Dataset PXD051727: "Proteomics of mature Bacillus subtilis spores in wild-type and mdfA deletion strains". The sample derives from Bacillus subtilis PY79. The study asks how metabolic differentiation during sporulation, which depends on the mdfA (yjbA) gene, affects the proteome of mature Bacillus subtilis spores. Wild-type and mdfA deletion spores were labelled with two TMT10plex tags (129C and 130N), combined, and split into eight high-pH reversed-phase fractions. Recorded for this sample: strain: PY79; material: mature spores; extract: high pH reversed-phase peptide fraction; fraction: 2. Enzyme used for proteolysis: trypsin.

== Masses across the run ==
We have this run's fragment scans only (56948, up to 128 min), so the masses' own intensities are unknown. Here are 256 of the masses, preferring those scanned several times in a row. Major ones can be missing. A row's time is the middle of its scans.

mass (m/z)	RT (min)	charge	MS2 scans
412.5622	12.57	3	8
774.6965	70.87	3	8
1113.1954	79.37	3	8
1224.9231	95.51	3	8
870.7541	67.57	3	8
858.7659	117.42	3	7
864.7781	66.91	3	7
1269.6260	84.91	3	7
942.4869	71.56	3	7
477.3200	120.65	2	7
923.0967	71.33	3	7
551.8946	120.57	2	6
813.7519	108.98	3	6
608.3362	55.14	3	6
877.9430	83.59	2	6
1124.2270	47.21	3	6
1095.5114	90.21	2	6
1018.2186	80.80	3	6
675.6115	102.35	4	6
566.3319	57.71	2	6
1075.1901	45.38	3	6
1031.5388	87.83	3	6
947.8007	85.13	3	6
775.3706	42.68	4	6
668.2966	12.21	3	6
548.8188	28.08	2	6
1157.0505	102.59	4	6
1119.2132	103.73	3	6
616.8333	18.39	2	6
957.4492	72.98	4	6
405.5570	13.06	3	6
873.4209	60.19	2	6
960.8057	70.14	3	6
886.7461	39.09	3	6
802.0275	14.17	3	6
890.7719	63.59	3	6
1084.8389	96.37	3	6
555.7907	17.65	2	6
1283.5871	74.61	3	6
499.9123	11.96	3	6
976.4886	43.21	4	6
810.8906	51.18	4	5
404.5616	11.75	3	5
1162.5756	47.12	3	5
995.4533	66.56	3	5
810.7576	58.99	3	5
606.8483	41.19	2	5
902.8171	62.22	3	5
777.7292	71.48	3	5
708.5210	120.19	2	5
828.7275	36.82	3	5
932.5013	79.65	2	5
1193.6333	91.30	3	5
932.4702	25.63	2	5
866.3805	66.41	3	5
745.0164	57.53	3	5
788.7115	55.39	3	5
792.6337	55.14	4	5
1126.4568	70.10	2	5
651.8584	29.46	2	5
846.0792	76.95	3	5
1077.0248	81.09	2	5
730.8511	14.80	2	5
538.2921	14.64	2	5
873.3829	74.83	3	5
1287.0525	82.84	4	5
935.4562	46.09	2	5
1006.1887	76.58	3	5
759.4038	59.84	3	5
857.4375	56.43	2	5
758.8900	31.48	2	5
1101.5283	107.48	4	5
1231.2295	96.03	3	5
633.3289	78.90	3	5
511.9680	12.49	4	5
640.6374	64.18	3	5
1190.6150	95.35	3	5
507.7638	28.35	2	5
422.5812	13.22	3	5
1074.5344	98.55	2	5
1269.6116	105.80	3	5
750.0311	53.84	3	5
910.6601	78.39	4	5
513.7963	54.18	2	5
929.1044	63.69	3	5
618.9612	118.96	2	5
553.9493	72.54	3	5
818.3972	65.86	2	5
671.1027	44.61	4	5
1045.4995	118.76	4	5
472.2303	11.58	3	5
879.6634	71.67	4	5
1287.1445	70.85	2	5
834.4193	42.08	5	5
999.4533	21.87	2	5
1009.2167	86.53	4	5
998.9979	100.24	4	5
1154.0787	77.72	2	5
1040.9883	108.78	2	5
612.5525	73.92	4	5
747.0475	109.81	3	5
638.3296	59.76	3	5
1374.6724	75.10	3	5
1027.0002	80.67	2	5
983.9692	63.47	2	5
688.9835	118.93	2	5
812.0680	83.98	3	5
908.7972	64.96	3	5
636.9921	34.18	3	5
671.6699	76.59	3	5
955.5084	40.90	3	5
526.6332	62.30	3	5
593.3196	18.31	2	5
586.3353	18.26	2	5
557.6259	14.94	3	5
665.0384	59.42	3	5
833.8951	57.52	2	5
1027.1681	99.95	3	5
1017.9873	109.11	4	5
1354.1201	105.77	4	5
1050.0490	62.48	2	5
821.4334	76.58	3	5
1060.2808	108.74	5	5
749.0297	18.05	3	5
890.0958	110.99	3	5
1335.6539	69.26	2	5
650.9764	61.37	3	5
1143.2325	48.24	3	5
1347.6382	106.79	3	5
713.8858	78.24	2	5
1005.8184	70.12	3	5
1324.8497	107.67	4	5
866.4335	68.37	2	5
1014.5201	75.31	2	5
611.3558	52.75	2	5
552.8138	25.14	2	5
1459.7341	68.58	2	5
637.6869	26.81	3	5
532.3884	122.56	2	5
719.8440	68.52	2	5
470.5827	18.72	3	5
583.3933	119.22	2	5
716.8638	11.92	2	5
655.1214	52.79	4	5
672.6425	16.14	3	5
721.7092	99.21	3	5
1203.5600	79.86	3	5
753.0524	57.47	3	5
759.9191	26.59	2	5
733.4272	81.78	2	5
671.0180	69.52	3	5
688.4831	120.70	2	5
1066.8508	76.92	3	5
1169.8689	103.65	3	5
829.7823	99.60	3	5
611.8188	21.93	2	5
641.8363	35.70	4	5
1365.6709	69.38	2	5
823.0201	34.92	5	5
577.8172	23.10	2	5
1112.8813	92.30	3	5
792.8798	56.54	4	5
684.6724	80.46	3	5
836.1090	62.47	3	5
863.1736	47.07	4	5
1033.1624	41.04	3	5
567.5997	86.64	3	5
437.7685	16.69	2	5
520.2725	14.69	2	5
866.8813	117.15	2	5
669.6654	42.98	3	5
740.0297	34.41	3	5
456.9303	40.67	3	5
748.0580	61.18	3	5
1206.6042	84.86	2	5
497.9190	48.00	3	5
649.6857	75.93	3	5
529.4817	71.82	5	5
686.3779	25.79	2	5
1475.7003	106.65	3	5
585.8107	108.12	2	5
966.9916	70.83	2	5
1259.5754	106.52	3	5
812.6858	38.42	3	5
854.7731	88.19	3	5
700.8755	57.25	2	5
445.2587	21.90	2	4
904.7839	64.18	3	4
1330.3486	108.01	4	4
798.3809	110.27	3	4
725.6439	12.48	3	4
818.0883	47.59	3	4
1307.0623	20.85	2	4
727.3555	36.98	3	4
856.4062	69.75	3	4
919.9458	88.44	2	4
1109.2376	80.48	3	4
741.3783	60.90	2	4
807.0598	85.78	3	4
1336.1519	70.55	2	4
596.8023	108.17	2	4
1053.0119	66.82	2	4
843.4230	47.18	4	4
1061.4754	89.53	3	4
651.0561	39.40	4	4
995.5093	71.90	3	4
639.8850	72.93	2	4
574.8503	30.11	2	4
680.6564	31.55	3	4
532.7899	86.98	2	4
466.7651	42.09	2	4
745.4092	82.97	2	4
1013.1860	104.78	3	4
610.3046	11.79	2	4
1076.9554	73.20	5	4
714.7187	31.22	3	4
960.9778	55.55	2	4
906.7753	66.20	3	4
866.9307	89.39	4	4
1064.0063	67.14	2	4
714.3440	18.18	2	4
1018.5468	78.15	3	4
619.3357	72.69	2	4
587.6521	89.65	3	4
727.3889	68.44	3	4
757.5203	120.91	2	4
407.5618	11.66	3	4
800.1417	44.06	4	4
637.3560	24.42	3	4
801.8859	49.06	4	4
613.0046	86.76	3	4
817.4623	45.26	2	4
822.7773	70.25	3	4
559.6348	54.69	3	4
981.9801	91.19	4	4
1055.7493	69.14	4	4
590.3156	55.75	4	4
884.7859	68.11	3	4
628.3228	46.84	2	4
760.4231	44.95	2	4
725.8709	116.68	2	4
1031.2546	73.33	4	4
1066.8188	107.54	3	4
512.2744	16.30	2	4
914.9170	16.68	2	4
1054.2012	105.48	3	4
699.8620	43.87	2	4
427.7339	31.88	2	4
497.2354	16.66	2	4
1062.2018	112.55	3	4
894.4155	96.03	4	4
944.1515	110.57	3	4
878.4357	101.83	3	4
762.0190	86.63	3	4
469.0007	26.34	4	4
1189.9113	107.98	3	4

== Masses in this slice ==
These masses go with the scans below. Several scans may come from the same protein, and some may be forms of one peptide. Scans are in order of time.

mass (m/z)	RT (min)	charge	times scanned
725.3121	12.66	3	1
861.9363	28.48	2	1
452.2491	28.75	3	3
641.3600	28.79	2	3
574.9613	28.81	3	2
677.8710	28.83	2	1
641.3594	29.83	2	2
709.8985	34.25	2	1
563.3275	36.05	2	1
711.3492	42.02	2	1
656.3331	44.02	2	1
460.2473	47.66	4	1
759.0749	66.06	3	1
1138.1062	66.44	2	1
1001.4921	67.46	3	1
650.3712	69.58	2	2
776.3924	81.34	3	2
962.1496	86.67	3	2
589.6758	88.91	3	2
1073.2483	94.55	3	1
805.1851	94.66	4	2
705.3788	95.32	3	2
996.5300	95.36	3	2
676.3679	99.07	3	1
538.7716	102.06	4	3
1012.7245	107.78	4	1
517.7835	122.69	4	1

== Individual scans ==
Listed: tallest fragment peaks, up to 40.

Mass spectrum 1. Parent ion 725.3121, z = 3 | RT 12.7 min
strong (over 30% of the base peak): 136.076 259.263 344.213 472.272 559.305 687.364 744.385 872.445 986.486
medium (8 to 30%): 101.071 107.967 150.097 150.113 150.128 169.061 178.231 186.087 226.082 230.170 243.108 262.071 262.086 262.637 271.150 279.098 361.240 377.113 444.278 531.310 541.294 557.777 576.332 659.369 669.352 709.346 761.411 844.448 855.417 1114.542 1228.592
Annotation: 101.071 -> imm Q | 136.076 -> imm Y | 186.087 -> internal QG | 230.170 -> tag ion | 243.108 -> internal QN | 262.086 -> internal M[+15.9949]N | 279.098 -> y2-NH3 | 344.213 -> b1 | 444.278 -> a2 | 472.272 -> b2 | 531.310 -> a3 | 541.294 -> b3-H2O | 559.305 -> b3 | 659.369 -> a4 | 669.352 -> b4-H2O | 687.364 -> b4 | 744.385 -> b5 | 844.448 -> a6 | 855.417 -> b6-NH3 | 872.445 -> b6 | 986.486 -> b7 | 1114.542 -> b8 | 1228.592 -> b9
Likeliest peptide: [+229.1629]-NQSQGQNQNQM[+15.9949]NNM[+15.9949]NY
ID confidence: secure
From: Uncharacterized spore protein YtfJ (ytfJ, O34806)

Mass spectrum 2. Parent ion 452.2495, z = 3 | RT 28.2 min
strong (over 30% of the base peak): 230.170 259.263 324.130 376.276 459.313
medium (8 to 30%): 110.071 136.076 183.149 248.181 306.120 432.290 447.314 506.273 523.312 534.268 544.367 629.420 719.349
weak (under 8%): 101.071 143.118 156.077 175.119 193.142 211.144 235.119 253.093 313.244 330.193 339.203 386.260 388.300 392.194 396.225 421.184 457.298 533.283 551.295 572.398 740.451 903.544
Annotation: 101.071 -> imm Q | 110.071 -> imm H | 230.170 -> tag ion | 306.120 -> b3-H2O | 324.130 -> b3 | 339.203 -> internal PIQ | 376.276 -> y1 | 396.225 -> internal PIQG | 421.184 -> b4 | 459.313 -> y2-CH4SO | 506.273 -> a5 | 523.312 -> y2 | 534.268 -> b5 | 572.398 -> y3-CH4SO | 629.420 -> y4-CH4SO | 719.349 -> b7
Likeliest peptide: ADHPIQGLM[+15.9949]K[+229.1629]
ID confidence: secure
From: Uncharacterized spore protein YtfJ (ytfJ, O34806)

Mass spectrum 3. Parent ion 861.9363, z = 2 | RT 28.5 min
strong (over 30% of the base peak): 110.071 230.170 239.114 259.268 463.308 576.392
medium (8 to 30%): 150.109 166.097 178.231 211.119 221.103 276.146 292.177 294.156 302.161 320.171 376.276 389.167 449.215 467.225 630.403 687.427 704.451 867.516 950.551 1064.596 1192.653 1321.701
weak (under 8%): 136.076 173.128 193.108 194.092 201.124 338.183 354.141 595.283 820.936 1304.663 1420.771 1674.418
Annotation: 110.071 -> imm H | 136.076 -> imm Y | 173.128 -> internal TV-CO | 201.124 -> internal TV | 211.119 -> a2 | 221.103 -> b2-H2O | 230.170 -> tag ion | 239.114 -> b2 | 320.171 -> b3-H2O | 338.183 -> b3 | 376.276 -> y1 | 449.215 -> b4-H2O | 463.308 -> y2 | 467.225 -> b4 | 576.392 -> y3 | 595.283 -> b5 | 687.427 -> y4-NH3 | 704.451 -> y4 | 867.516 -> y5 | 950.551 -> y6-CH4SO | 1064.596 -> y7-CH4SO | 1192.653 -> y8-CH4SO | 1321.701 -> y9-CH4SO | 1420.771 -> y10-CH4SO
Likeliest peptide: HTVEQNM[+15.9949]YQLSK[+229.1629]
ID confidence: secure
From: ATP-dependent 6-phosphofructokinase (pfkA, O34529)

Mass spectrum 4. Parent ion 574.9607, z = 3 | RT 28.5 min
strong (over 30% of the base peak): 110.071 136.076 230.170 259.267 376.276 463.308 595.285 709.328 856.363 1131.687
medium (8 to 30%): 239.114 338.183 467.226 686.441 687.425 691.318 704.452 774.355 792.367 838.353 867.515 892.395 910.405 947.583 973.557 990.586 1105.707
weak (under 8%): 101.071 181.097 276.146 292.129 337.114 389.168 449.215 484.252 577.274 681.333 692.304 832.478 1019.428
Same neutral mass as scan 3, in a different charge state and at about the same time. The peaks in common include that scan's b2, b3, b4, b5, y1, y2, y4 and y5.
Annotation: 101.071 -> imm Q | 110.071 -> imm H | 136.076 -> imm Y | 230.170 -> tag ion | 239.114 -> b2 | 292.129 -> internal YQ | 338.183 -> b3 | 376.276 -> y1 | 449.215 -> b4-H2O | 463.308 -> y2 | 467.226 -> b4 | 577.274 -> b5-H2O | 595.285 -> b5 | 681.333 -> a6 | 686.441 -> y4-H2O | 687.425 -> y4-NH3 | 691.318 -> b6-H2O | 692.304 -> b6-NH3 | 704.452 -> y4 | 709.328 -> b6 | 792.367 -> b7-CH4SO | 838.353 -> b7-H2O | 856.363 -> b7 | 867.515 -> y5 | 1019.428 -> b8
Likeliest peptide: HTVEQNM[+15.9949]YQLSK[+229.1629]
ID confidence: secure
From: ATP-dependent 6-phosphofructokinase (pfkA, O34529)

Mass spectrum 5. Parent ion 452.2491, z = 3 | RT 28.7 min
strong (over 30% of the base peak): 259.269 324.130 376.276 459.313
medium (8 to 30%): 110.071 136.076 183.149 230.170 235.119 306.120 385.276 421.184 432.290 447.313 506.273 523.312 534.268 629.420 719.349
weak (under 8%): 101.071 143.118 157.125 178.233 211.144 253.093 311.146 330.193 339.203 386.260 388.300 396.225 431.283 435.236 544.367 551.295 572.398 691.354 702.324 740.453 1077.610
The same precursor as scan 2. The peaks in common include that scan's b3, b4, b5, b7, y1 and y2.
Annotation: 101.071 -> imm Q | 110.071 -> imm H | 230.170 -> tag ion | 306.120 -> b3-H2O | 324.130 -> b3 | 339.203 -> internal PIQ | 376.276 -> y1 | 396.225 -> internal PIQG | 421.184 -> b4 | 459.313 -> y2-CH4SO | 506.273 -> a5 | 523.312 -> y2 | 534.268 -> b5 | 572.398 -> y3-CH4SO | 629.420 -> y4-CH4SO | 691.354 -> a7 | 702.324 -> b7-NH3 | 719.349 -> b7
Likeliest peptide: ADHPIQGLM[+15.9949]K[+229.1629]
ID confidence: secure
From: Uncharacterized spore protein YtfJ (ytfJ, O34806)

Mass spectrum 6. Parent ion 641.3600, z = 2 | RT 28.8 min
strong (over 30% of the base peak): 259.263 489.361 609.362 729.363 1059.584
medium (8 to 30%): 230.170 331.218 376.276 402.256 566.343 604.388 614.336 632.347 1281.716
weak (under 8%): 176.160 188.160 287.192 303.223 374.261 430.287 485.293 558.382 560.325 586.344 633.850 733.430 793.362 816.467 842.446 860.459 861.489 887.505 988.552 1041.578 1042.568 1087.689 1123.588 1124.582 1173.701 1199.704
Annotation: 230.170 -> tag ion | 303.223 -> a1 | 331.218 -> b1 | 374.261 -> a2 | 376.276 -> y1 | 402.256 -> b2 | 485.293 -> b3-CH4SO | 489.361 -> y2 | 604.388 -> y3 | 609.362 -> precursor-CH4SO++ | 614.336 -> b4-CH4SO | 729.363 -> b5-CH4SO | 733.430 -> y4 | 793.362 -> b5 | 816.467 -> y5-CH4SO | 842.446 -> b6-CH4SO | 887.505 -> y6-CH4SO | 1281.716 -> precursor
Likeliest peptide: [+229.1629]-TAM[+15.9949]EN[+0.9840]LK[+229.1629]
ID confidence: secure
From: Uncharacterized spore protein YtfJ (ytfJ, O34806)

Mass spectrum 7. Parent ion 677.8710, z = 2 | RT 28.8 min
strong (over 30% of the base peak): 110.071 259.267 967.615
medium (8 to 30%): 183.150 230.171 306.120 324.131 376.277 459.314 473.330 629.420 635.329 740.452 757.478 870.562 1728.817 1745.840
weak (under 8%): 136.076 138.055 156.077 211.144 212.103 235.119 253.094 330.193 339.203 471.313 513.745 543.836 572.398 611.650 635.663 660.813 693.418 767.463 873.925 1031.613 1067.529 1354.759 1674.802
Annotation: 110.071 -> imm H | 230.171 -> tag ion | 306.120 -> b3-H2O | 324.131 -> b3 | 339.203 -> internal PIQ | 376.277 -> y1 | 459.314 -> y2-CH4SO | 572.398 -> y3-CH4SO | 629.420 -> y4-CH4SO | 693.418 -> y4 | 757.478 -> y5-CH4SO | 870.562 -> y6-CH4SO | 967.615 -> y7-CH4SO | 1031.613 -> y7
Likeliest peptide: ADHPIQGLM[+15.9949]K[+229.1629]
ID confidence: uncertain
From: Uncharacterized spore protein YtfJ (ytfJ, O34806), if the peptide is right

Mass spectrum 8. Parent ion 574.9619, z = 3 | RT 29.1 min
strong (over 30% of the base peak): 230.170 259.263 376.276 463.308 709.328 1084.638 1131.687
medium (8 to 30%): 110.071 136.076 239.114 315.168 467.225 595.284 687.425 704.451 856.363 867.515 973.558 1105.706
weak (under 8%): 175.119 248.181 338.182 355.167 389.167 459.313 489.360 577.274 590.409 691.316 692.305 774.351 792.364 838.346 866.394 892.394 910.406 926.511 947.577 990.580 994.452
Same precursor as scan 4. The peaks in common include that scan's b4, b5, b6, b7, y1, y2, y4 and y5.
Annotation: 110.071 -> imm H | 136.076 -> imm Y | 230.170 -> tag ion | 239.114 -> b2 | 338.182 -> b3 | 355.167 -> b6++ | 376.276 -> y1 | 463.308 -> y2 | 467.225 -> b4 | 577.274 -> b5-H2O | 595.284 -> b5 | 687.425 -> y4-NH3 | 691.316 -> b6-H2O | 692.305 -> b6-NH3 | 704.451 -> y4 | 709.328 -> b6 | 792.364 -> b7-CH4SO | 838.346 -> b7-H2O | 856.363 -> b7 | 867.515 -> y5
Likeliest peptide: HTVEQNM[+15.9949]YQLSK[+229.1629]
ID confidence: secure
From: ATP-dependent 6-phosphofructokinase (pfkA, O34529)

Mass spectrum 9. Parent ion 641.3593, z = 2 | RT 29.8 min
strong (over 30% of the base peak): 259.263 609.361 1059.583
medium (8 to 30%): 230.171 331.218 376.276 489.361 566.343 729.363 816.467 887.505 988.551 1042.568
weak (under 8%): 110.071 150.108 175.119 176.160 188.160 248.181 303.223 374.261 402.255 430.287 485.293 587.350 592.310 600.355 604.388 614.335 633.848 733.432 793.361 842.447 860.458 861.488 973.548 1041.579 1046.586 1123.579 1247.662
Same precursor as scan 6. Shared peaks include that scan's b1, b2, b5, y1, y2, y3 and y4.
Annotation: 230.171 -> tag ion | 303.223 -> a1 | 331.218 -> b1 | 374.261 -> a2 | 376.276 -> y1 | 402.255 -> b2 | 485.293 -> b3-CH4SO | 489.361 -> y2 | 604.388 -> y3 | 609.361 -> precursor-CH4SO++ | 614.335 -> b4-CH4SO | 729.363 -> b5-CH4SO | 733.432 -> y4 | 793.361 -> b5 | 816.467 -> y5-CH4SO | 842.447 -> b6-CH4SO | 887.505 -> y6-CH4SO
Likeliest peptide: [+229.1629]-TAM[+15.9949]EN[+0.9840]LK[+229.1629]
ID confidence: secure
From: Uncharacterized spore protein YtfJ (ytfJ, O34806)

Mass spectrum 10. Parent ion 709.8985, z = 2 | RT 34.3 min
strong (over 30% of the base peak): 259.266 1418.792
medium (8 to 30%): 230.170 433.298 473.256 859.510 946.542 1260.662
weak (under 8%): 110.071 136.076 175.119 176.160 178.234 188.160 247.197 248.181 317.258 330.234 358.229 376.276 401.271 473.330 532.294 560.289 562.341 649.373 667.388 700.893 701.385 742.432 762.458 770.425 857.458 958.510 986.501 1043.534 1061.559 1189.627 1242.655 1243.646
Annotation: 230.170 -> tag ion | 330.234 -> a1 | 358.229 -> b1 | 376.276 -> y1 | 433.298 -> y2 | 473.256 -> b2 | 532.294 -> a3 | 560.289 -> b3 | 562.341 -> y3 | 649.373 -> y4 | 700.893 -> precursor-H2O++ | 701.385 -> precursor-NH3++ | 742.432 -> a5 | 762.458 -> y5 | 770.425 -> b5 | 857.458 -> b6 | 859.510 -> y6 | 946.542 -> y7 | 958.510 -> a7 | 986.501 -> b7 | 1061.559 -> y8 | 1418.792 -> precursor
Likeliest peptide: [+229.1629]-QDSPLSEGK[+229.1629]
ID confidence: secure
From: Superoxide dismutase [Mn] (sodA, P54375)

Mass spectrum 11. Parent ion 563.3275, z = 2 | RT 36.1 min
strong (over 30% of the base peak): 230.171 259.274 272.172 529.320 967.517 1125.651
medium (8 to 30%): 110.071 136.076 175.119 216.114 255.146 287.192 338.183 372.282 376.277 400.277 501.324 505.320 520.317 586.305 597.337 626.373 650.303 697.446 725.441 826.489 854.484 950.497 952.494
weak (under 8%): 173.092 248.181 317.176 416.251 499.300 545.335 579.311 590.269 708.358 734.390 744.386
Annotation: 175.119 -> y1 | 230.171 -> tag ion | 255.146 -> y2-NH3 | 272.172 -> y2 | 287.192 -> b1 | 372.282 -> a2 | 400.277 -> b2 | 501.324 -> a3 | 529.320 -> b3 | 597.337 -> y5 | 626.373 -> b4 | 697.446 -> a5 | 725.441 -> b5 | 826.489 -> a6 | 854.484 -> b6 | 1125.651 -> precursor
Likeliest peptide: [+229.1629]-GLEPVEPR
ID confidence: secure
From: Citrate synthase 2 (citZ, P39120)

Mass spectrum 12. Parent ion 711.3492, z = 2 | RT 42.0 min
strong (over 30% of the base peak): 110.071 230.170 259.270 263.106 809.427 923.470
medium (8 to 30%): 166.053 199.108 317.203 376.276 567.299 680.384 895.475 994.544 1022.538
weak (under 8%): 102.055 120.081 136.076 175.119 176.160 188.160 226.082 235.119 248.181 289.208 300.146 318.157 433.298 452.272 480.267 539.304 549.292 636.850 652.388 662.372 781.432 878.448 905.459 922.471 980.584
Annotation: 102.055 -> imm E | 110.071 -> imm H | 136.076 -> imm Y | 166.053 -> y1 | 199.108 -> y2-CH4SO | 230.170 -> tag ion | 235.119 -> internal HP | 263.106 -> y2 | 289.208 -> a1 | 317.203 -> b1 | 452.272 -> a2 | 480.267 -> b2 | 539.304 -> a3 | 549.292 -> b3-H2O | 567.299 -> b3 | 652.388 -> a4 | 662.372 -> b4-H2O | 680.384 -> b4 | 781.432 -> a5 | 809.427 -> b5 | 895.475 -> a6 | 905.459 -> b6-H2O | 923.470 -> b6 | 994.544 -> a7 | 1022.538 -> b7
Likeliest peptide: [+229.1629]-SYSLENVHPM[+15.9949]
ID confidence: secure
From: Citrate synthase 2 (citZ, P39120)

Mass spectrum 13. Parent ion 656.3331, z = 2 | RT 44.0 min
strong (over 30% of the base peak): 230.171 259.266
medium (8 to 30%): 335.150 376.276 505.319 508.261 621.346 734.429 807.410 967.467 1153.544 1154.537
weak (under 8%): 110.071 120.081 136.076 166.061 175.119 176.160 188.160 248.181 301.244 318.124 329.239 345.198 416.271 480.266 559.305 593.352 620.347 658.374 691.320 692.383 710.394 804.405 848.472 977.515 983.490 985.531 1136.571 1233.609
Annotation: 136.076 -> imm Y | 175.119 -> y1 | 230.171 -> tag ion | 318.124 -> y2-NH3 | 335.150 -> y2 | 345.198 -> b1 | 480.266 -> a2 | 508.261 -> b2 | 593.352 -> a3 | 621.346 -> b3 | 691.320 -> y5 | 734.429 -> b4 | 804.405 -> y6 | 848.472 -> b5 | 967.467 -> y7 | 977.515 -> b6
Likeliest peptide: [+229.1629]-DYLLNEC[+57.0215]R
ID confidence: secure
From: 2-hydroxy-3-keto-5-methylthiopentenyl-1-phosphate phosphatase (mtnX, O31667)
Likely also present: [+229.1629]-VSFEDEK[+229.1629]/2 at m/z 656.36, with 376.276 -> y1 | 416.271 -> b2 | 505.319 -> y2 | 620.347 -> y3 | 692.383 -> b4 | 807.410 -> b5 | 983.490 -> y6

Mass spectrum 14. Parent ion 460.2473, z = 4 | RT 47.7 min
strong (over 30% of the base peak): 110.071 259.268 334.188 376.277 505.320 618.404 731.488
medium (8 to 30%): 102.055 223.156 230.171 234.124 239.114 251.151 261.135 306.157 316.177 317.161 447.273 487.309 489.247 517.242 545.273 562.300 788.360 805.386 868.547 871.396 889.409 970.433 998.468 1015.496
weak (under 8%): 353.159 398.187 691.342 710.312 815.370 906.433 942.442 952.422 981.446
Annotation: 102.055 -> imm E | 110.071 -> imm H | 223.156 -> internal LH-CO | 230.171 -> tag ion | 239.114 -> internal TH | 251.151 -> internal LH | 334.188 -> b3-CH4SO | 353.159 -> internal NTH | 376.277 -> y1 | 398.187 -> b3 | 447.273 -> b4-CH4SO | 487.309 -> y2-H2O | 505.320 -> y2 | 562.300 -> b5-CH4SO | 618.404 -> y3 | 691.342 -> b6-CH4SO | 731.488 -> y4 | 805.386 -> b7-CH4SO | 868.547 -> y5 | 906.433 -> b8-CH4SO | 942.442 -> a8 | 952.422 -> b8-H2O | 970.433 -> b8
Likeliest peptide: M[+15.9949]LHLDENTHLIEK[+229.1629]
ID confidence: uncertain
Not ruled out: M[+15.9949]IHLDENTHLIEK[+229.1629] - uncertain
The I/L forms fit the peaks equally well.
From: Uncharacterized spore protein YtfJ (ytfJ, O34806)

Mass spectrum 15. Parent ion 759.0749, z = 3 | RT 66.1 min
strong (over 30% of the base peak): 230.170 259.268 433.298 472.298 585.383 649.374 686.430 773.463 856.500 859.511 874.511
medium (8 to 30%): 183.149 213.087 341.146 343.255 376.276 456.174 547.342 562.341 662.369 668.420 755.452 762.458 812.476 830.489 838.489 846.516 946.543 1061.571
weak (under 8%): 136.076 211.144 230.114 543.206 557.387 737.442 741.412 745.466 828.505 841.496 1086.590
Against scan 10, the neutral mass is about 856.42 Da heavier. Shared peaks include scan 10's y1, y2, y3, y4, y5, y6, y7 and y8.
Annotation: 183.149 -> internal PL-CO | 211.144 -> internal PL | 213.087 -> internal PN[+0.9840] | 230.170 -> tag ion | 341.146 -> internal PN[+0.9840]Q | 343.255 -> b1 | 376.276 -> y1 | 433.298 -> y2 | 456.174 -> internal PN[+0.9840]QD | 472.298 -> b2 | 543.206 -> internal PN[+0.9840]QDS | 557.387 -> a3 | 562.341 -> y3 | 585.383 -> b3 | 649.374 -> y4 | 668.420 -> b4-H2O | 686.430 -> b4 | 745.466 -> a5 | 755.452 -> b5-H2O | 762.458 -> y5 | 773.463 -> b5 | 841.496 -> y6-H2O | 846.516 -> a6 | 856.500 -> b6-H2O | 859.511 -> y6 | 874.511 -> b6 | 946.543 -> y7 | 1061.571 -> y8 | 1086.590 -> b8
Likeliest peptide: [+229.1629]-LEITSTPN[+0.9840]QDSPLSEGK[+229.1629]
ID confidence: probable
From: Superoxide dismutase [Mn] (sodA, P54375)

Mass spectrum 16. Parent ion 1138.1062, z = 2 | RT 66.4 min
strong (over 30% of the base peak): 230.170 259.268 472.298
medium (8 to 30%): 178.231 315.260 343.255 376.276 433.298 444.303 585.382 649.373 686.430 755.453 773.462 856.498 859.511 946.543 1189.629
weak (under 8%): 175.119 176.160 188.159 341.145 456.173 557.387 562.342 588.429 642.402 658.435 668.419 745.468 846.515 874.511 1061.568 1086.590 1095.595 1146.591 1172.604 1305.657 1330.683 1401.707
The same neutral mass as scan 15, in a different charge state and at about the same time. Shared peaks include that scan's b8, y1, y2, y3, y4, y6, y7 and y8.
Annotation: 230.170 -> tag ion | 315.260 -> a1 | 341.145 -> internal PN[+0.9840]Q | 343.255 -> b1 | 376.276 -> y1 | 433.298 -> y2 | 444.303 -> a2 | 456.173 -> internal PN[+0.9840]QD | 472.298 -> b2 | 557.387 -> a3 | 562.342 -> y3 | 585.382 -> b3 | 649.373 -> y4 | 658.435 -> a4 | 668.419 -> b4-H2O | 686.430 -> b4 | 745.468 -> a5 | 755.453 -> b5-H2O | 773.462 -> b5 | 846.515 -> a6 | 856.498 -> b6-H2O | 859.511 -> y6 | 874.511 -> b6 | 946.543 -> y7 | 1061.568 -> y8 | 1086.590 -> b8 | 1172.604 -> y9-NH3 | 1189.629 -> y9 | 1401.707 -> y11
Likeliest peptide: [+229.1629]-LEITSTPN[+0.9840]QDSPLSEGK[+229.1629]
ID confidence: secure
From: Superoxide dismutase [Mn] (sodA, P54375)

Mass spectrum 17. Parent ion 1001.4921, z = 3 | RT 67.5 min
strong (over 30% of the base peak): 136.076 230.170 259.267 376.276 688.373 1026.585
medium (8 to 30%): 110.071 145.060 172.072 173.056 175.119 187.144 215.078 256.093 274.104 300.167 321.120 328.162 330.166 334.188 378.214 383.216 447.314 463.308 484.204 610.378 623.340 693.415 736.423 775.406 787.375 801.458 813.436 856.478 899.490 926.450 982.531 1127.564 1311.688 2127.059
Annotation: none made
Likeliest peptide: unknown

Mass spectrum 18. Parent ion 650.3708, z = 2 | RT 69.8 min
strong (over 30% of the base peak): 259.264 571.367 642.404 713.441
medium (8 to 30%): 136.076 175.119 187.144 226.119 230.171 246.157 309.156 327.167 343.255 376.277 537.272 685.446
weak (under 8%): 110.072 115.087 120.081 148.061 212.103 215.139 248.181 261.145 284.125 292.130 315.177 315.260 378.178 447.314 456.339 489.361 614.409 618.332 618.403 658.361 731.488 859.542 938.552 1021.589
Annotation: 148.061 -> y1 | 187.144 -> internal TL-CO | 215.139 -> internal TL | 226.119 -> internal PQ | 230.171 -> tag ion | 261.145 -> y2 | 309.156 -> internal PQT-H2O | 315.260 -> a1 | 327.167 -> internal PQT | 343.255 -> b1 | 456.339 -> b2 | 571.367 -> b3 | 614.409 -> a4 | 642.404 -> b4 | 685.446 -> a5 | 713.441 -> b5 | 938.552 -> b7 | 1021.589 -> b8-H2O
Likeliest peptide: [+229.1629]-ILDAAPQTLE
ID confidence: secure
From: Uncharacterized spore protein YtfJ (ytfJ, O34806)

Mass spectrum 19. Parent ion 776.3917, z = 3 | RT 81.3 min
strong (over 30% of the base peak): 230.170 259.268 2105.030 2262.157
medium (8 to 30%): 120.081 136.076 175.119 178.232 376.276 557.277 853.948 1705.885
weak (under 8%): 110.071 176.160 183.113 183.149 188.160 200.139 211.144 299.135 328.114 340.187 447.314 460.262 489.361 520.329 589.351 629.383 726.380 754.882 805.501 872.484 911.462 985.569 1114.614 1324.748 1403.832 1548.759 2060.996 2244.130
Annotation: none made
Likeliest peptide: not identified

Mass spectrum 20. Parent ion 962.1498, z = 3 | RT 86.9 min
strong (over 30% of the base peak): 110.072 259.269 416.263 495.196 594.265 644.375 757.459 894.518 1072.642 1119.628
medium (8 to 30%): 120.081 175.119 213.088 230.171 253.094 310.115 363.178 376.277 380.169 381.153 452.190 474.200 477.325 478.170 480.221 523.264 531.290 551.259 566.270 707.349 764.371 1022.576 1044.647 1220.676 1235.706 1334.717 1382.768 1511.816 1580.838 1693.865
Annotation: none made
Likeliest peptide: no reliable match

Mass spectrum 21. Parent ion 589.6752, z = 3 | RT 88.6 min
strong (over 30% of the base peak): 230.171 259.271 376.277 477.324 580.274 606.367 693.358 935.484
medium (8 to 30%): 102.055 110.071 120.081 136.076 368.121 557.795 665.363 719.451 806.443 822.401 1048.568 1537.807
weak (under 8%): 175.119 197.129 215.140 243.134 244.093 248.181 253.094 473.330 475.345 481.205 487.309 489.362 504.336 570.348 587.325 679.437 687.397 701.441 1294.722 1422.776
Annotation: 102.055 -> imm E | 110.071 -> imm H | 215.140 -> internal IE-CO | 230.171 -> tag ion | 243.134 -> internal IE | 253.094 -> internal DH | 368.121 -> internal DHD | 376.277 -> y1 | 477.324 -> y2 | 481.205 -> internal DHDI | 580.274 -> b5 | 606.367 -> y3 | 665.363 -> a6 | 693.358 -> b6 | 701.441 -> y4-H2O | 719.451 -> y4 | 806.443 -> b7 | 935.484 -> b8 | 1048.568 -> b9
Likeliest peptide: LVDHDIIEILETK[+229.1629]
ID confidence: secure
From: ATP-dependent 6-phosphofructokinase (pfkA, O34529)

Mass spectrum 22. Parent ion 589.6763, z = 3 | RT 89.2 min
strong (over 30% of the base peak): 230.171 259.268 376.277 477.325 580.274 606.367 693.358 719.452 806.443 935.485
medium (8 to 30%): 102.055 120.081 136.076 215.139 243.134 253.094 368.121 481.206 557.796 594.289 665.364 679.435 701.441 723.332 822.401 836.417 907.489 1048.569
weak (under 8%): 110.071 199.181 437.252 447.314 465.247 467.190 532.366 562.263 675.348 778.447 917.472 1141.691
The same precursor as scan 21. Recurring here: scan 21's b6, b7, b8, b9, y1, y2, y3 and y4.
Annotation: 102.055 -> imm E | 110.071 -> imm H | 215.139 -> internal IE-CO | 230.171 -> tag ion | 243.134 -> internal IE | 253.094 -> internal DH | 368.121 -> internal DHD | 376.277 -> y1 | 437.252 -> a4 | 465.247 -> b4 | 467.190 -> internal VDHD | 477.325 -> y2 | 481.206 -> internal DHDI | 562.263 -> b5-H2O | 580.274 -> b5 | 606.367 -> y3 | 665.364 -> a6 | 675.348 -> b6-H2O | 693.358 -> b6 | 701.441 -> y4-H2O | 719.452 -> y4 | 778.447 -> a7 | 806.443 -> b7 | 907.489 -> a8 | 917.472 -> b8-H2O | 935.485 -> b8 | 1048.569 -> b9
Likeliest peptide: LVDHDIIEILETK[+229.1629]
ID confidence: secure
From: ATP-dependent 6-phosphofructokinase (pfkA, O34529)

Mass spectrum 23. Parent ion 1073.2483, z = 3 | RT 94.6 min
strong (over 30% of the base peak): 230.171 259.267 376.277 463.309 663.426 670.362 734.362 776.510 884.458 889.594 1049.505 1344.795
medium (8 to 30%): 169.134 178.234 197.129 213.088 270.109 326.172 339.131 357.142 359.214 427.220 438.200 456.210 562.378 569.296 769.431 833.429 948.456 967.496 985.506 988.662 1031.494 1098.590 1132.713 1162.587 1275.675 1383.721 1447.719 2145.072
Annotation: 169.134 -> internal PV-CO | 197.129 -> internal PV | 213.088 -> internal DP | 230.171 -> tag ion | 270.109 -> internal GDP | 326.172 -> internal PVE | 357.142 -> internal PDGS | 359.214 -> b1 | 376.277 -> y1 | 427.220 -> internal PVET | 456.210 -> internal PDGSV | 463.309 -> y2 | 562.378 -> y3 | 569.296 -> internal PDGSVI | 663.426 -> y4 | 670.362 -> b4-CH4SO | 734.362 -> b4 | 769.431 -> b5-CH4SO | 776.510 -> y5 | 833.429 -> b5 | 884.458 -> b6-CH4SO | 889.594 -> y6 | 948.456 -> b6 | 985.506 -> b7-CH4SO | 988.662 -> y7 | 1031.494 -> b7-H2O | 1049.505 -> b7 | 1098.590 -> b8-CH4SO | 1132.713 -> y9 | 1162.587 -> b8 | 1275.675 -> b9 | 1344.795 -> y11 | 1383.721 -> b11-CH4SO | 1447.719 -> b11
Likeliest peptide: [+229.1629]-EM[+15.9949]IDVN[+0.9840]TIIGDPVETPDGSVILTVSK[+229.1629]
ID confidence: secure
From: Uncharacterized spore protein YtfJ (ytfJ, O34806)

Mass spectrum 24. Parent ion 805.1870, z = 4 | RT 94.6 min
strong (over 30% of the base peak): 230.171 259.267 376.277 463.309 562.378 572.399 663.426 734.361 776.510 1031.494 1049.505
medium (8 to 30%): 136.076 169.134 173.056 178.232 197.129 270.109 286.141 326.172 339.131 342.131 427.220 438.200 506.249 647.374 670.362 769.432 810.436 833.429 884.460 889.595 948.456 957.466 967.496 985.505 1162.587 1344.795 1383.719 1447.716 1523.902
The same neutral mass as scan 23, in a different charge state and at about the same time. Shared peaks include scan 23's b11, y1, y2, y3, y4, y5, y6 and y11.
Annotation: 169.134 -> internal PV-CO | 173.056 -> internal GD | 197.129 -> internal PV | 230.171 -> tag ion | 270.109 -> internal GDP | 286.141 -> internal IGD | 326.172 -> internal PVE | 376.277 -> y1 | 427.220 -> internal PVET | 463.309 -> y2 | 506.249 -> b2 | 562.378 -> y3 | 663.426 -> y4 | 670.362 -> b4-CH4SO | 734.361 -> b4 | 769.432 -> b5-CH4SO | 776.510 -> y5 | 833.429 -> b5 | 884.460 -> b6-CH4SO | 889.595 -> y6 | 948.456 -> b6 | 985.505 -> b7-CH4SO | 1031.494 -> b7-H2O | 1049.505 -> b7 | 1162.587 -> b8 | 1344.795 -> y11 | 1383.719 -> b11-CH4SO | 1447.716 -> b11
Likeliest peptide: [+229.1629]-EM[+15.9949]IDVN[+0.9840]TIIGDPVETPDGSVILTVSK[+229.1629]
ID confidence: secure
From: Uncharacterized spore protein YtfJ (ytfJ, O34806)

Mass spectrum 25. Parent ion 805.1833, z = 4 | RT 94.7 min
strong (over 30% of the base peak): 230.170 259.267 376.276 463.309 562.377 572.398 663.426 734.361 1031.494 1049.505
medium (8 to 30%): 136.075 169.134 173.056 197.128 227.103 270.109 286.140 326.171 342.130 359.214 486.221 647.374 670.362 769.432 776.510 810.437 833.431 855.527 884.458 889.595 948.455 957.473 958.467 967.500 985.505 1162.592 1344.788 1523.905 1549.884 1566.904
Same precursor as scan 24 and at about the same time. Recurring here: scan 24's b8, y1, y2, y3, y4, y5, y6 and y11.
Annotation: 169.134 -> internal PV-CO | 173.056 -> internal GD | 197.128 -> internal PV | 230.170 -> tag ion | 270.109 -> internal GDP | 286.140 -> internal IGD | 326.171 -> internal PVE | 359.214 -> b1 | 376.276 -> y1 | 463.309 -> y2 | 562.377 -> y3 | 663.426 -> y4 | 670.362 -> b4-CH4SO | 734.361 -> b4 | 769.432 -> b5-CH4SO | 776.510 -> y5 | 833.431 -> b5 | 884.458 -> b6-CH4SO | 889.595 -> y6 | 948.455 -> b6 | 985.505 -> b7-CH4SO | 1031.494 -> b7-H2O | 1049.505 -> b7 | 1162.592 -> b8 | 1344.788 -> y11
Likeliest peptide: [+229.1629]-EM[+15.9949]IDVN[+0.9840]TIIGDPVETPDGSVILTVSK[+229.1629]
ID confidence: secure
From: Uncharacterized spore protein YtfJ (ytfJ, O34806)

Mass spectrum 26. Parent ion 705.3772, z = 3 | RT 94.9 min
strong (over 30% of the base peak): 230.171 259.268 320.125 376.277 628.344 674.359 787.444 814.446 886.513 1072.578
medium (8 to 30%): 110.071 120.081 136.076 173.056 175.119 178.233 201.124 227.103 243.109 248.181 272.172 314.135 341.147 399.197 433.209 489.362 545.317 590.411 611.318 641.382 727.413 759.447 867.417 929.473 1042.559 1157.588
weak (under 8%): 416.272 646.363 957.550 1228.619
Annotation: 175.119 -> y1 | 227.103 -> internal PE | 230.171 -> tag ion | 341.147 -> internal PEN | 416.272 -> b2 | 545.317 -> b3 | 611.318 -> y5-NH3 | 628.344 -> y5 | 646.363 -> a4 | 674.359 -> b4 | 727.413 -> y6 | 759.447 -> a5 | 787.444 -> b5 | 814.446 -> y7 | 886.513 -> b6 | 929.473 -> y8 | 957.550 -> b7 | 1042.559 -> y9 | 1072.578 -> b8 | 1157.588 -> y10 | 1228.619 -> y11
Likeliest peptide: [+229.1629]-SVEELVADLDSVPENIR
ID confidence: secure
From: Superoxide dismutase [Mn] (sodA, P54375)

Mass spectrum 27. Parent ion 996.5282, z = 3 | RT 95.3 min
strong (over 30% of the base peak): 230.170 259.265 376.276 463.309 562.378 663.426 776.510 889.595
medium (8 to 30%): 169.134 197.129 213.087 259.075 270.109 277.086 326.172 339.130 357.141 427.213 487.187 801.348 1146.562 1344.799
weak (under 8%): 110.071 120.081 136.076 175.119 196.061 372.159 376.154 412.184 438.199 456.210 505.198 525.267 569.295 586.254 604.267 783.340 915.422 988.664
Relative to scan 25, this peptide measures about 230.14 Da lighter. Shared peaks include that scan's y1, y2, y3, y4, y5, y6 and y11.
Annotation: 169.134 -> internal PV-CO | 197.129 -> internal PV | 213.087 -> b2-CH4SO | 230.170 -> tag ion | 259.075 -> b2-H2O | 270.109 -> internal GDP | 277.086 -> b2 | 326.172 -> b3-CH4SO | 357.141 -> internal PDGS | 372.159 -> b3-H2O | 376.154 -> internal M[+15.9949]ID | 376.276 -> y1 | 456.210 -> internal PDGSV | 463.309 -> y2 | 487.187 -> b4-H2O | 505.198 -> b4 | 562.378 -> y3 | 569.295 -> internal PDGSVI | 586.254 -> b5-H2O | 604.267 -> b5 | 663.426 -> y4 | 776.510 -> y5 | 801.348 -> b7-H2O | 889.595 -> y6 | 915.422 -> b8-NH3 | 988.664 -> y7 | 1344.799 -> y11
Likeliest peptide: EM[+15.9949]IDVNTIIGDPVETPDGSVILTVSK[+229.1629]
ID confidence: probable
From: Uncharacterized spore protein YtfJ (ytfJ, O34806)

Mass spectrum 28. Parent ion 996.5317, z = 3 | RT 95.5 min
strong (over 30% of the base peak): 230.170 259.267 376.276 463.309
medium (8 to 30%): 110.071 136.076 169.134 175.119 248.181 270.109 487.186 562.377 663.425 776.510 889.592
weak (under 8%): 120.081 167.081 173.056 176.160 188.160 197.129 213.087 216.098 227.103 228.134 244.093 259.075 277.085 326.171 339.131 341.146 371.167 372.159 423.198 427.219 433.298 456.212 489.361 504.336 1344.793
The same precursor as scan 27 and at about the same time. Recurring here: that scan's b2, y1, y2, y3, y4, y5, y6 and y11.
Annotation: 213.087 -> b2-CH4SO | 230.170 -> tag ion | 259.075 -> b2-H2O | 270.109 -> internal GDP | 277.085 -> b2 | 326.171 -> b3-CH4SO | 372.159 -> b3-H2O | 376.276 -> y1 | 427.219 -> internal PVET | 456.212 -> internal PDGSV | 463.309 -> y2 | 487.186 -> b4-H2O | 562.377 -> y3 | 663.425 -> y4 | 776.510 -> y5 | 889.592 -> y6 | 1344.793 -> y11
Likeliest peptide: EM[+15.9949]IDVNTIIGDPVETPDGSVILTVSK[+229.1629]
ID confidence: probable
From: Uncharacterized spore protein YtfJ (ytfJ, O34806)

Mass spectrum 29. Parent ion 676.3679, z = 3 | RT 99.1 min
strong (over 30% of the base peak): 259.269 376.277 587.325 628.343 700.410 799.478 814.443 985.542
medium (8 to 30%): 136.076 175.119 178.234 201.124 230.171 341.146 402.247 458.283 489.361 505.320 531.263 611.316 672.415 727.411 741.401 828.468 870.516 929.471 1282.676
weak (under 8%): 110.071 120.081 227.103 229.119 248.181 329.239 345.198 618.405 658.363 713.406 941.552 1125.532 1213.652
Relative to scan 26, this peptide measures about 87.03 Da lighter. Shared peaks include that scan's y1, y5, y6, y7 and y8. Moved by the same mass: scan 26's b2 to 329.239 (b1 here), b3 to 458.283 (b2 here), b4 to 587.325 (b3 here), b5 to 700.410 (b4 here), b6 to 799.478 (b5 here).
Annotation: 175.119 -> y1 | 201.124 -> internal DL-CO | 227.103 -> internal PE | 229.119 -> internal DL | 230.171 -> tag ion | 329.239 -> b1 | 341.146 -> internal PEN | 402.247 -> y3 | 458.283 -> b2 | 587.325 -> b3 | 611.316 -> y5-NH3 | 628.343 -> y5 | 672.415 -> a4 | 700.410 -> b4 | 727.411 -> y6 | 799.478 -> b5 | 814.443 -> y7 | 870.516 -> b6 | 929.471 -> y8 | 985.542 -> b7 | 1213.652 -> b9 | 1282.676 -> b10-H2O
Likeliest peptide: [+229.1629]-VEELVADLDSVPENIR
ID confidence: secure
From: Superoxide dismutase [Mn] (sodA, P54375)

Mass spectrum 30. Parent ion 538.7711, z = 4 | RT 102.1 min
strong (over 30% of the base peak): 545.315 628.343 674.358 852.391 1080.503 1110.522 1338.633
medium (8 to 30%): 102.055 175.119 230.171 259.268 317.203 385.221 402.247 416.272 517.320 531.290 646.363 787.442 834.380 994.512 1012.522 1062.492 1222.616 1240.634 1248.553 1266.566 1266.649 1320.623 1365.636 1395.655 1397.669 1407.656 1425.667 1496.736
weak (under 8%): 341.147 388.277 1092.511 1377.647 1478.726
Against scan 26, the neutral mass is about 37.95 Da heavier. The peaks in common include that scan's b2, b3, b4, b5, y1 and y5. Moved by the same mass: that scan's y9 to 1080.503, y11 to 1266.566.
Annotation: 102.055 -> imm E | 175.119 -> y1 | 230.171 -> tag ion | 317.203 -> b1 | 341.147 -> internal PEN | 385.221 -> y3-NH3 | 388.277 -> a2 | 402.247 -> y3 | 416.272 -> b2 | 517.320 -> a3 | 531.290 -> y4 | 545.315 -> b3 | 628.343 -> y5 | 646.363 -> a4 | 674.358 -> b4 | 787.442 -> b5 | 1062.492 -> y9-H2O | 1080.503 -> y9 | 1248.553 -> y11-H2O | 1266.566 -> y11 | 1320.623 -> b10-H2O | 1338.633 -> b10 | 1365.636 -> y12 | 1397.669 -> a11 | 1407.656 -> b11-H2O | 1425.667 -> b11 | 1478.726 -> y13
Likeliest peptide: [+229.1629]-SVEELVADLDSVPENIR plus a calcium ion in place of two protons (+37.947 Da), site not determined
ID confidence: probable
From: Superoxide dismutase [Mn] (sodA, P54375)

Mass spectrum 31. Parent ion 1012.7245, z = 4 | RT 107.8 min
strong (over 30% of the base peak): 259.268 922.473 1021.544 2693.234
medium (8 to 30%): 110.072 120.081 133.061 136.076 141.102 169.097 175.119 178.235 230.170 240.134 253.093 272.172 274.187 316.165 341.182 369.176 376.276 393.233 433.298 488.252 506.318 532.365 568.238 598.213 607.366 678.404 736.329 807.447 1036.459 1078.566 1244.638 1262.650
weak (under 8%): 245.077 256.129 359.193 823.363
Annotation: none made
Likeliest peptide: no reliable match

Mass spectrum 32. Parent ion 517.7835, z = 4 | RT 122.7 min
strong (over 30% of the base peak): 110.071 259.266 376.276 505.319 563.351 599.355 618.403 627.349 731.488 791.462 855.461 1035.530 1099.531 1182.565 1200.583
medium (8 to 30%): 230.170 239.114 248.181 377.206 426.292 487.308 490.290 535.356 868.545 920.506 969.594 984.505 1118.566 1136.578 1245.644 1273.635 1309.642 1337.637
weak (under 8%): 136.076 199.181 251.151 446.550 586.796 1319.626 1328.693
Annotation: 110.071 -> imm H | 230.170 -> tag ion | 239.114 -> internal TH | 251.151 -> internal LH | 376.276 -> y1 | 377.206 -> b1 | 426.292 -> b2-CH4SO | 446.550 -> b9+++ | 487.308 -> y2-H2O | 490.290 -> b2 | 505.319 -> y2 | 563.351 -> b3-CH4SO | 599.355 -> a3 | 618.403 -> y3 | 627.349 -> b3 | 731.488 -> y4 | 791.462 -> b5-CH4SO | 855.461 -> b5 | 868.545 -> y5 | 920.506 -> b6-CH4SO | 969.594 -> y6 | 984.505 -> b6 | 1035.530 -> b7-CH4SO | 1099.531 -> b7 | 1136.578 -> b8-CH4SO | 1182.565 -> b8-H2O | 1200.583 -> b8 | 1273.635 -> b9-CH4SO | 1309.642 -> a9 | 1319.626 -> b9-H2O | 1328.693 -> y9 | 1337.637 -> b9
Likeliest peptide: [+229.1629]-M[+15.9949]LHLDEN[+0.9840]THLIEK[+229.1629]
ID confidence: uncertain
Not ruled out: [+229.1629]-M[+15.9949]IHLDEN[+0.9840]THLIEK[+229.1629] - uncertain
The I/L forms fit the peaks equally well.
From: Uncharacterized spore protein YtfJ (ytfJ, O34806)

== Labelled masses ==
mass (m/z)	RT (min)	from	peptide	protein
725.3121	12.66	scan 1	[+229.1629]-NQSQGQNQNQM[+15.9949]NNM[+15.9949]NY	ytfJ
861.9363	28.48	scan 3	HTVEQNM[+15.9949]YQLSK[+229.1629]	pfkA
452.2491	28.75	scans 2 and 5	ADHPIQGLM[+15.9949]K[+229.1629]	ytfJ
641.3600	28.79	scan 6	[+229.1629]-TAM[+15.9949]EN[+0.9840]LK[+229.1629]	ytfJ
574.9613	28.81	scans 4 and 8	HTVEQNM[+15.9949]YQLSK[+229.1629]	pfkA
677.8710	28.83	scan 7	ADHPIQGLM[+15.9949]K[+229.1629] (uncertain)	ytfJ, if the peptide is right
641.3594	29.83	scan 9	[+229.1629]-TAM[+15.9949]EN[+0.9840]LK[+229.1629]	ytfJ
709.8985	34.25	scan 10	[+229.1629]-QDSPLSEGK[+229.1629]	sodA
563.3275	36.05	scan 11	[+229.1629]-GLEPVEPR	citZ
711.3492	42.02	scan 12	[+229.1629]-SYSLENVHPM[+15.9949]	citZ
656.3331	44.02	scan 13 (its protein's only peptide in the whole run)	[+229.1629]-DYLLNEC[+57.0215]R	mtnX (rests on one peptide)
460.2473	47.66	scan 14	M[+15.9949]LHLDENTHLIEK[+229.1629] (I or L uncertain)	ytfJ
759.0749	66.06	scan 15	[+229.1629]-LEITSTPN[+0.9840]QDSPLSEGK[+229.1629]	sodA
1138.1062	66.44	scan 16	[+229.1629]-LEITSTPN[+0.9840]QDSPLSEGK[+229.1629]	sodA
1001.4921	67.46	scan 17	no label	-
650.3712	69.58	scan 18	[+229.1629]-ILDAAPQTLE	ytfJ
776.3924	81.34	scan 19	no label	-
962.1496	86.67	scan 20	no label	-
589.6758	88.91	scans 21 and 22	LVDHDIIEILETK[+229.1629]	pfkA
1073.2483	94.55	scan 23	[+229.1629]-EM[+15.9949]IDVN[+0.9840]TIIGDPVETPDGSVILTVSK[+229.1629]	ytfJ
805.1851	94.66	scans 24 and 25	[+229.1629]-EM[+15.9949]IDVN[+0.9840]TIIGDPVETPDGSVILTVSK[+229.1629]	ytfJ
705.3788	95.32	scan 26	[+229.1629]-SVEELVADLDSVPENIR	sodA
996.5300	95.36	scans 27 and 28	EM[+15.9949]IDVNTIIGDPVETPDGSVILTVSK[+229.1629]	ytfJ
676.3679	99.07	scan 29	[+229.1629]-VEELVADLDSVPENIR	sodA
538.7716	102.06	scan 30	[+229.1629]-SVEELVADLDSVPENIR + a calcium ion in place of two protons (+37.947 Da) (site open)	sodA
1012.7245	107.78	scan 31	no label	-
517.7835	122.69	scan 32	[+229.1629]-M[+15.9949]LHLDEN[+0.9840]THLIEK[+229.1629] (I or L uncertain)	ytfJ

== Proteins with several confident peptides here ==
- Scans 1, 2, 5, 6, 9, 14, 18, 23, 24, 25, 27, 28 and 32: 6 peptides of Uncharacterized spore protein YtfJ (ytfJ, O34806). These scans cover residues 2-44, 102-124 and 136-151 of its 151 residues. Scan 7 may belong here too.
- Scans 3, 4, 8, 21 and 22: 2 peptides of ATP-dependent 6-phosphofructokinase (pfkA, O34529). These scans cover residues 291-315 of its 319 residues.
- Scans 10, 15, 16, 26, 29 and 30: 4 peptides of Superoxide dismutase [Mn] (sodA, P54375). These scans cover residues 53-69 and 141-157 of its 202 residues.
- Scans 11 and 12: 2 peptides of Citrate synthase 2 (citZ, P39120). These scans cover residues 82-91 and 140-147 of its 372 residues.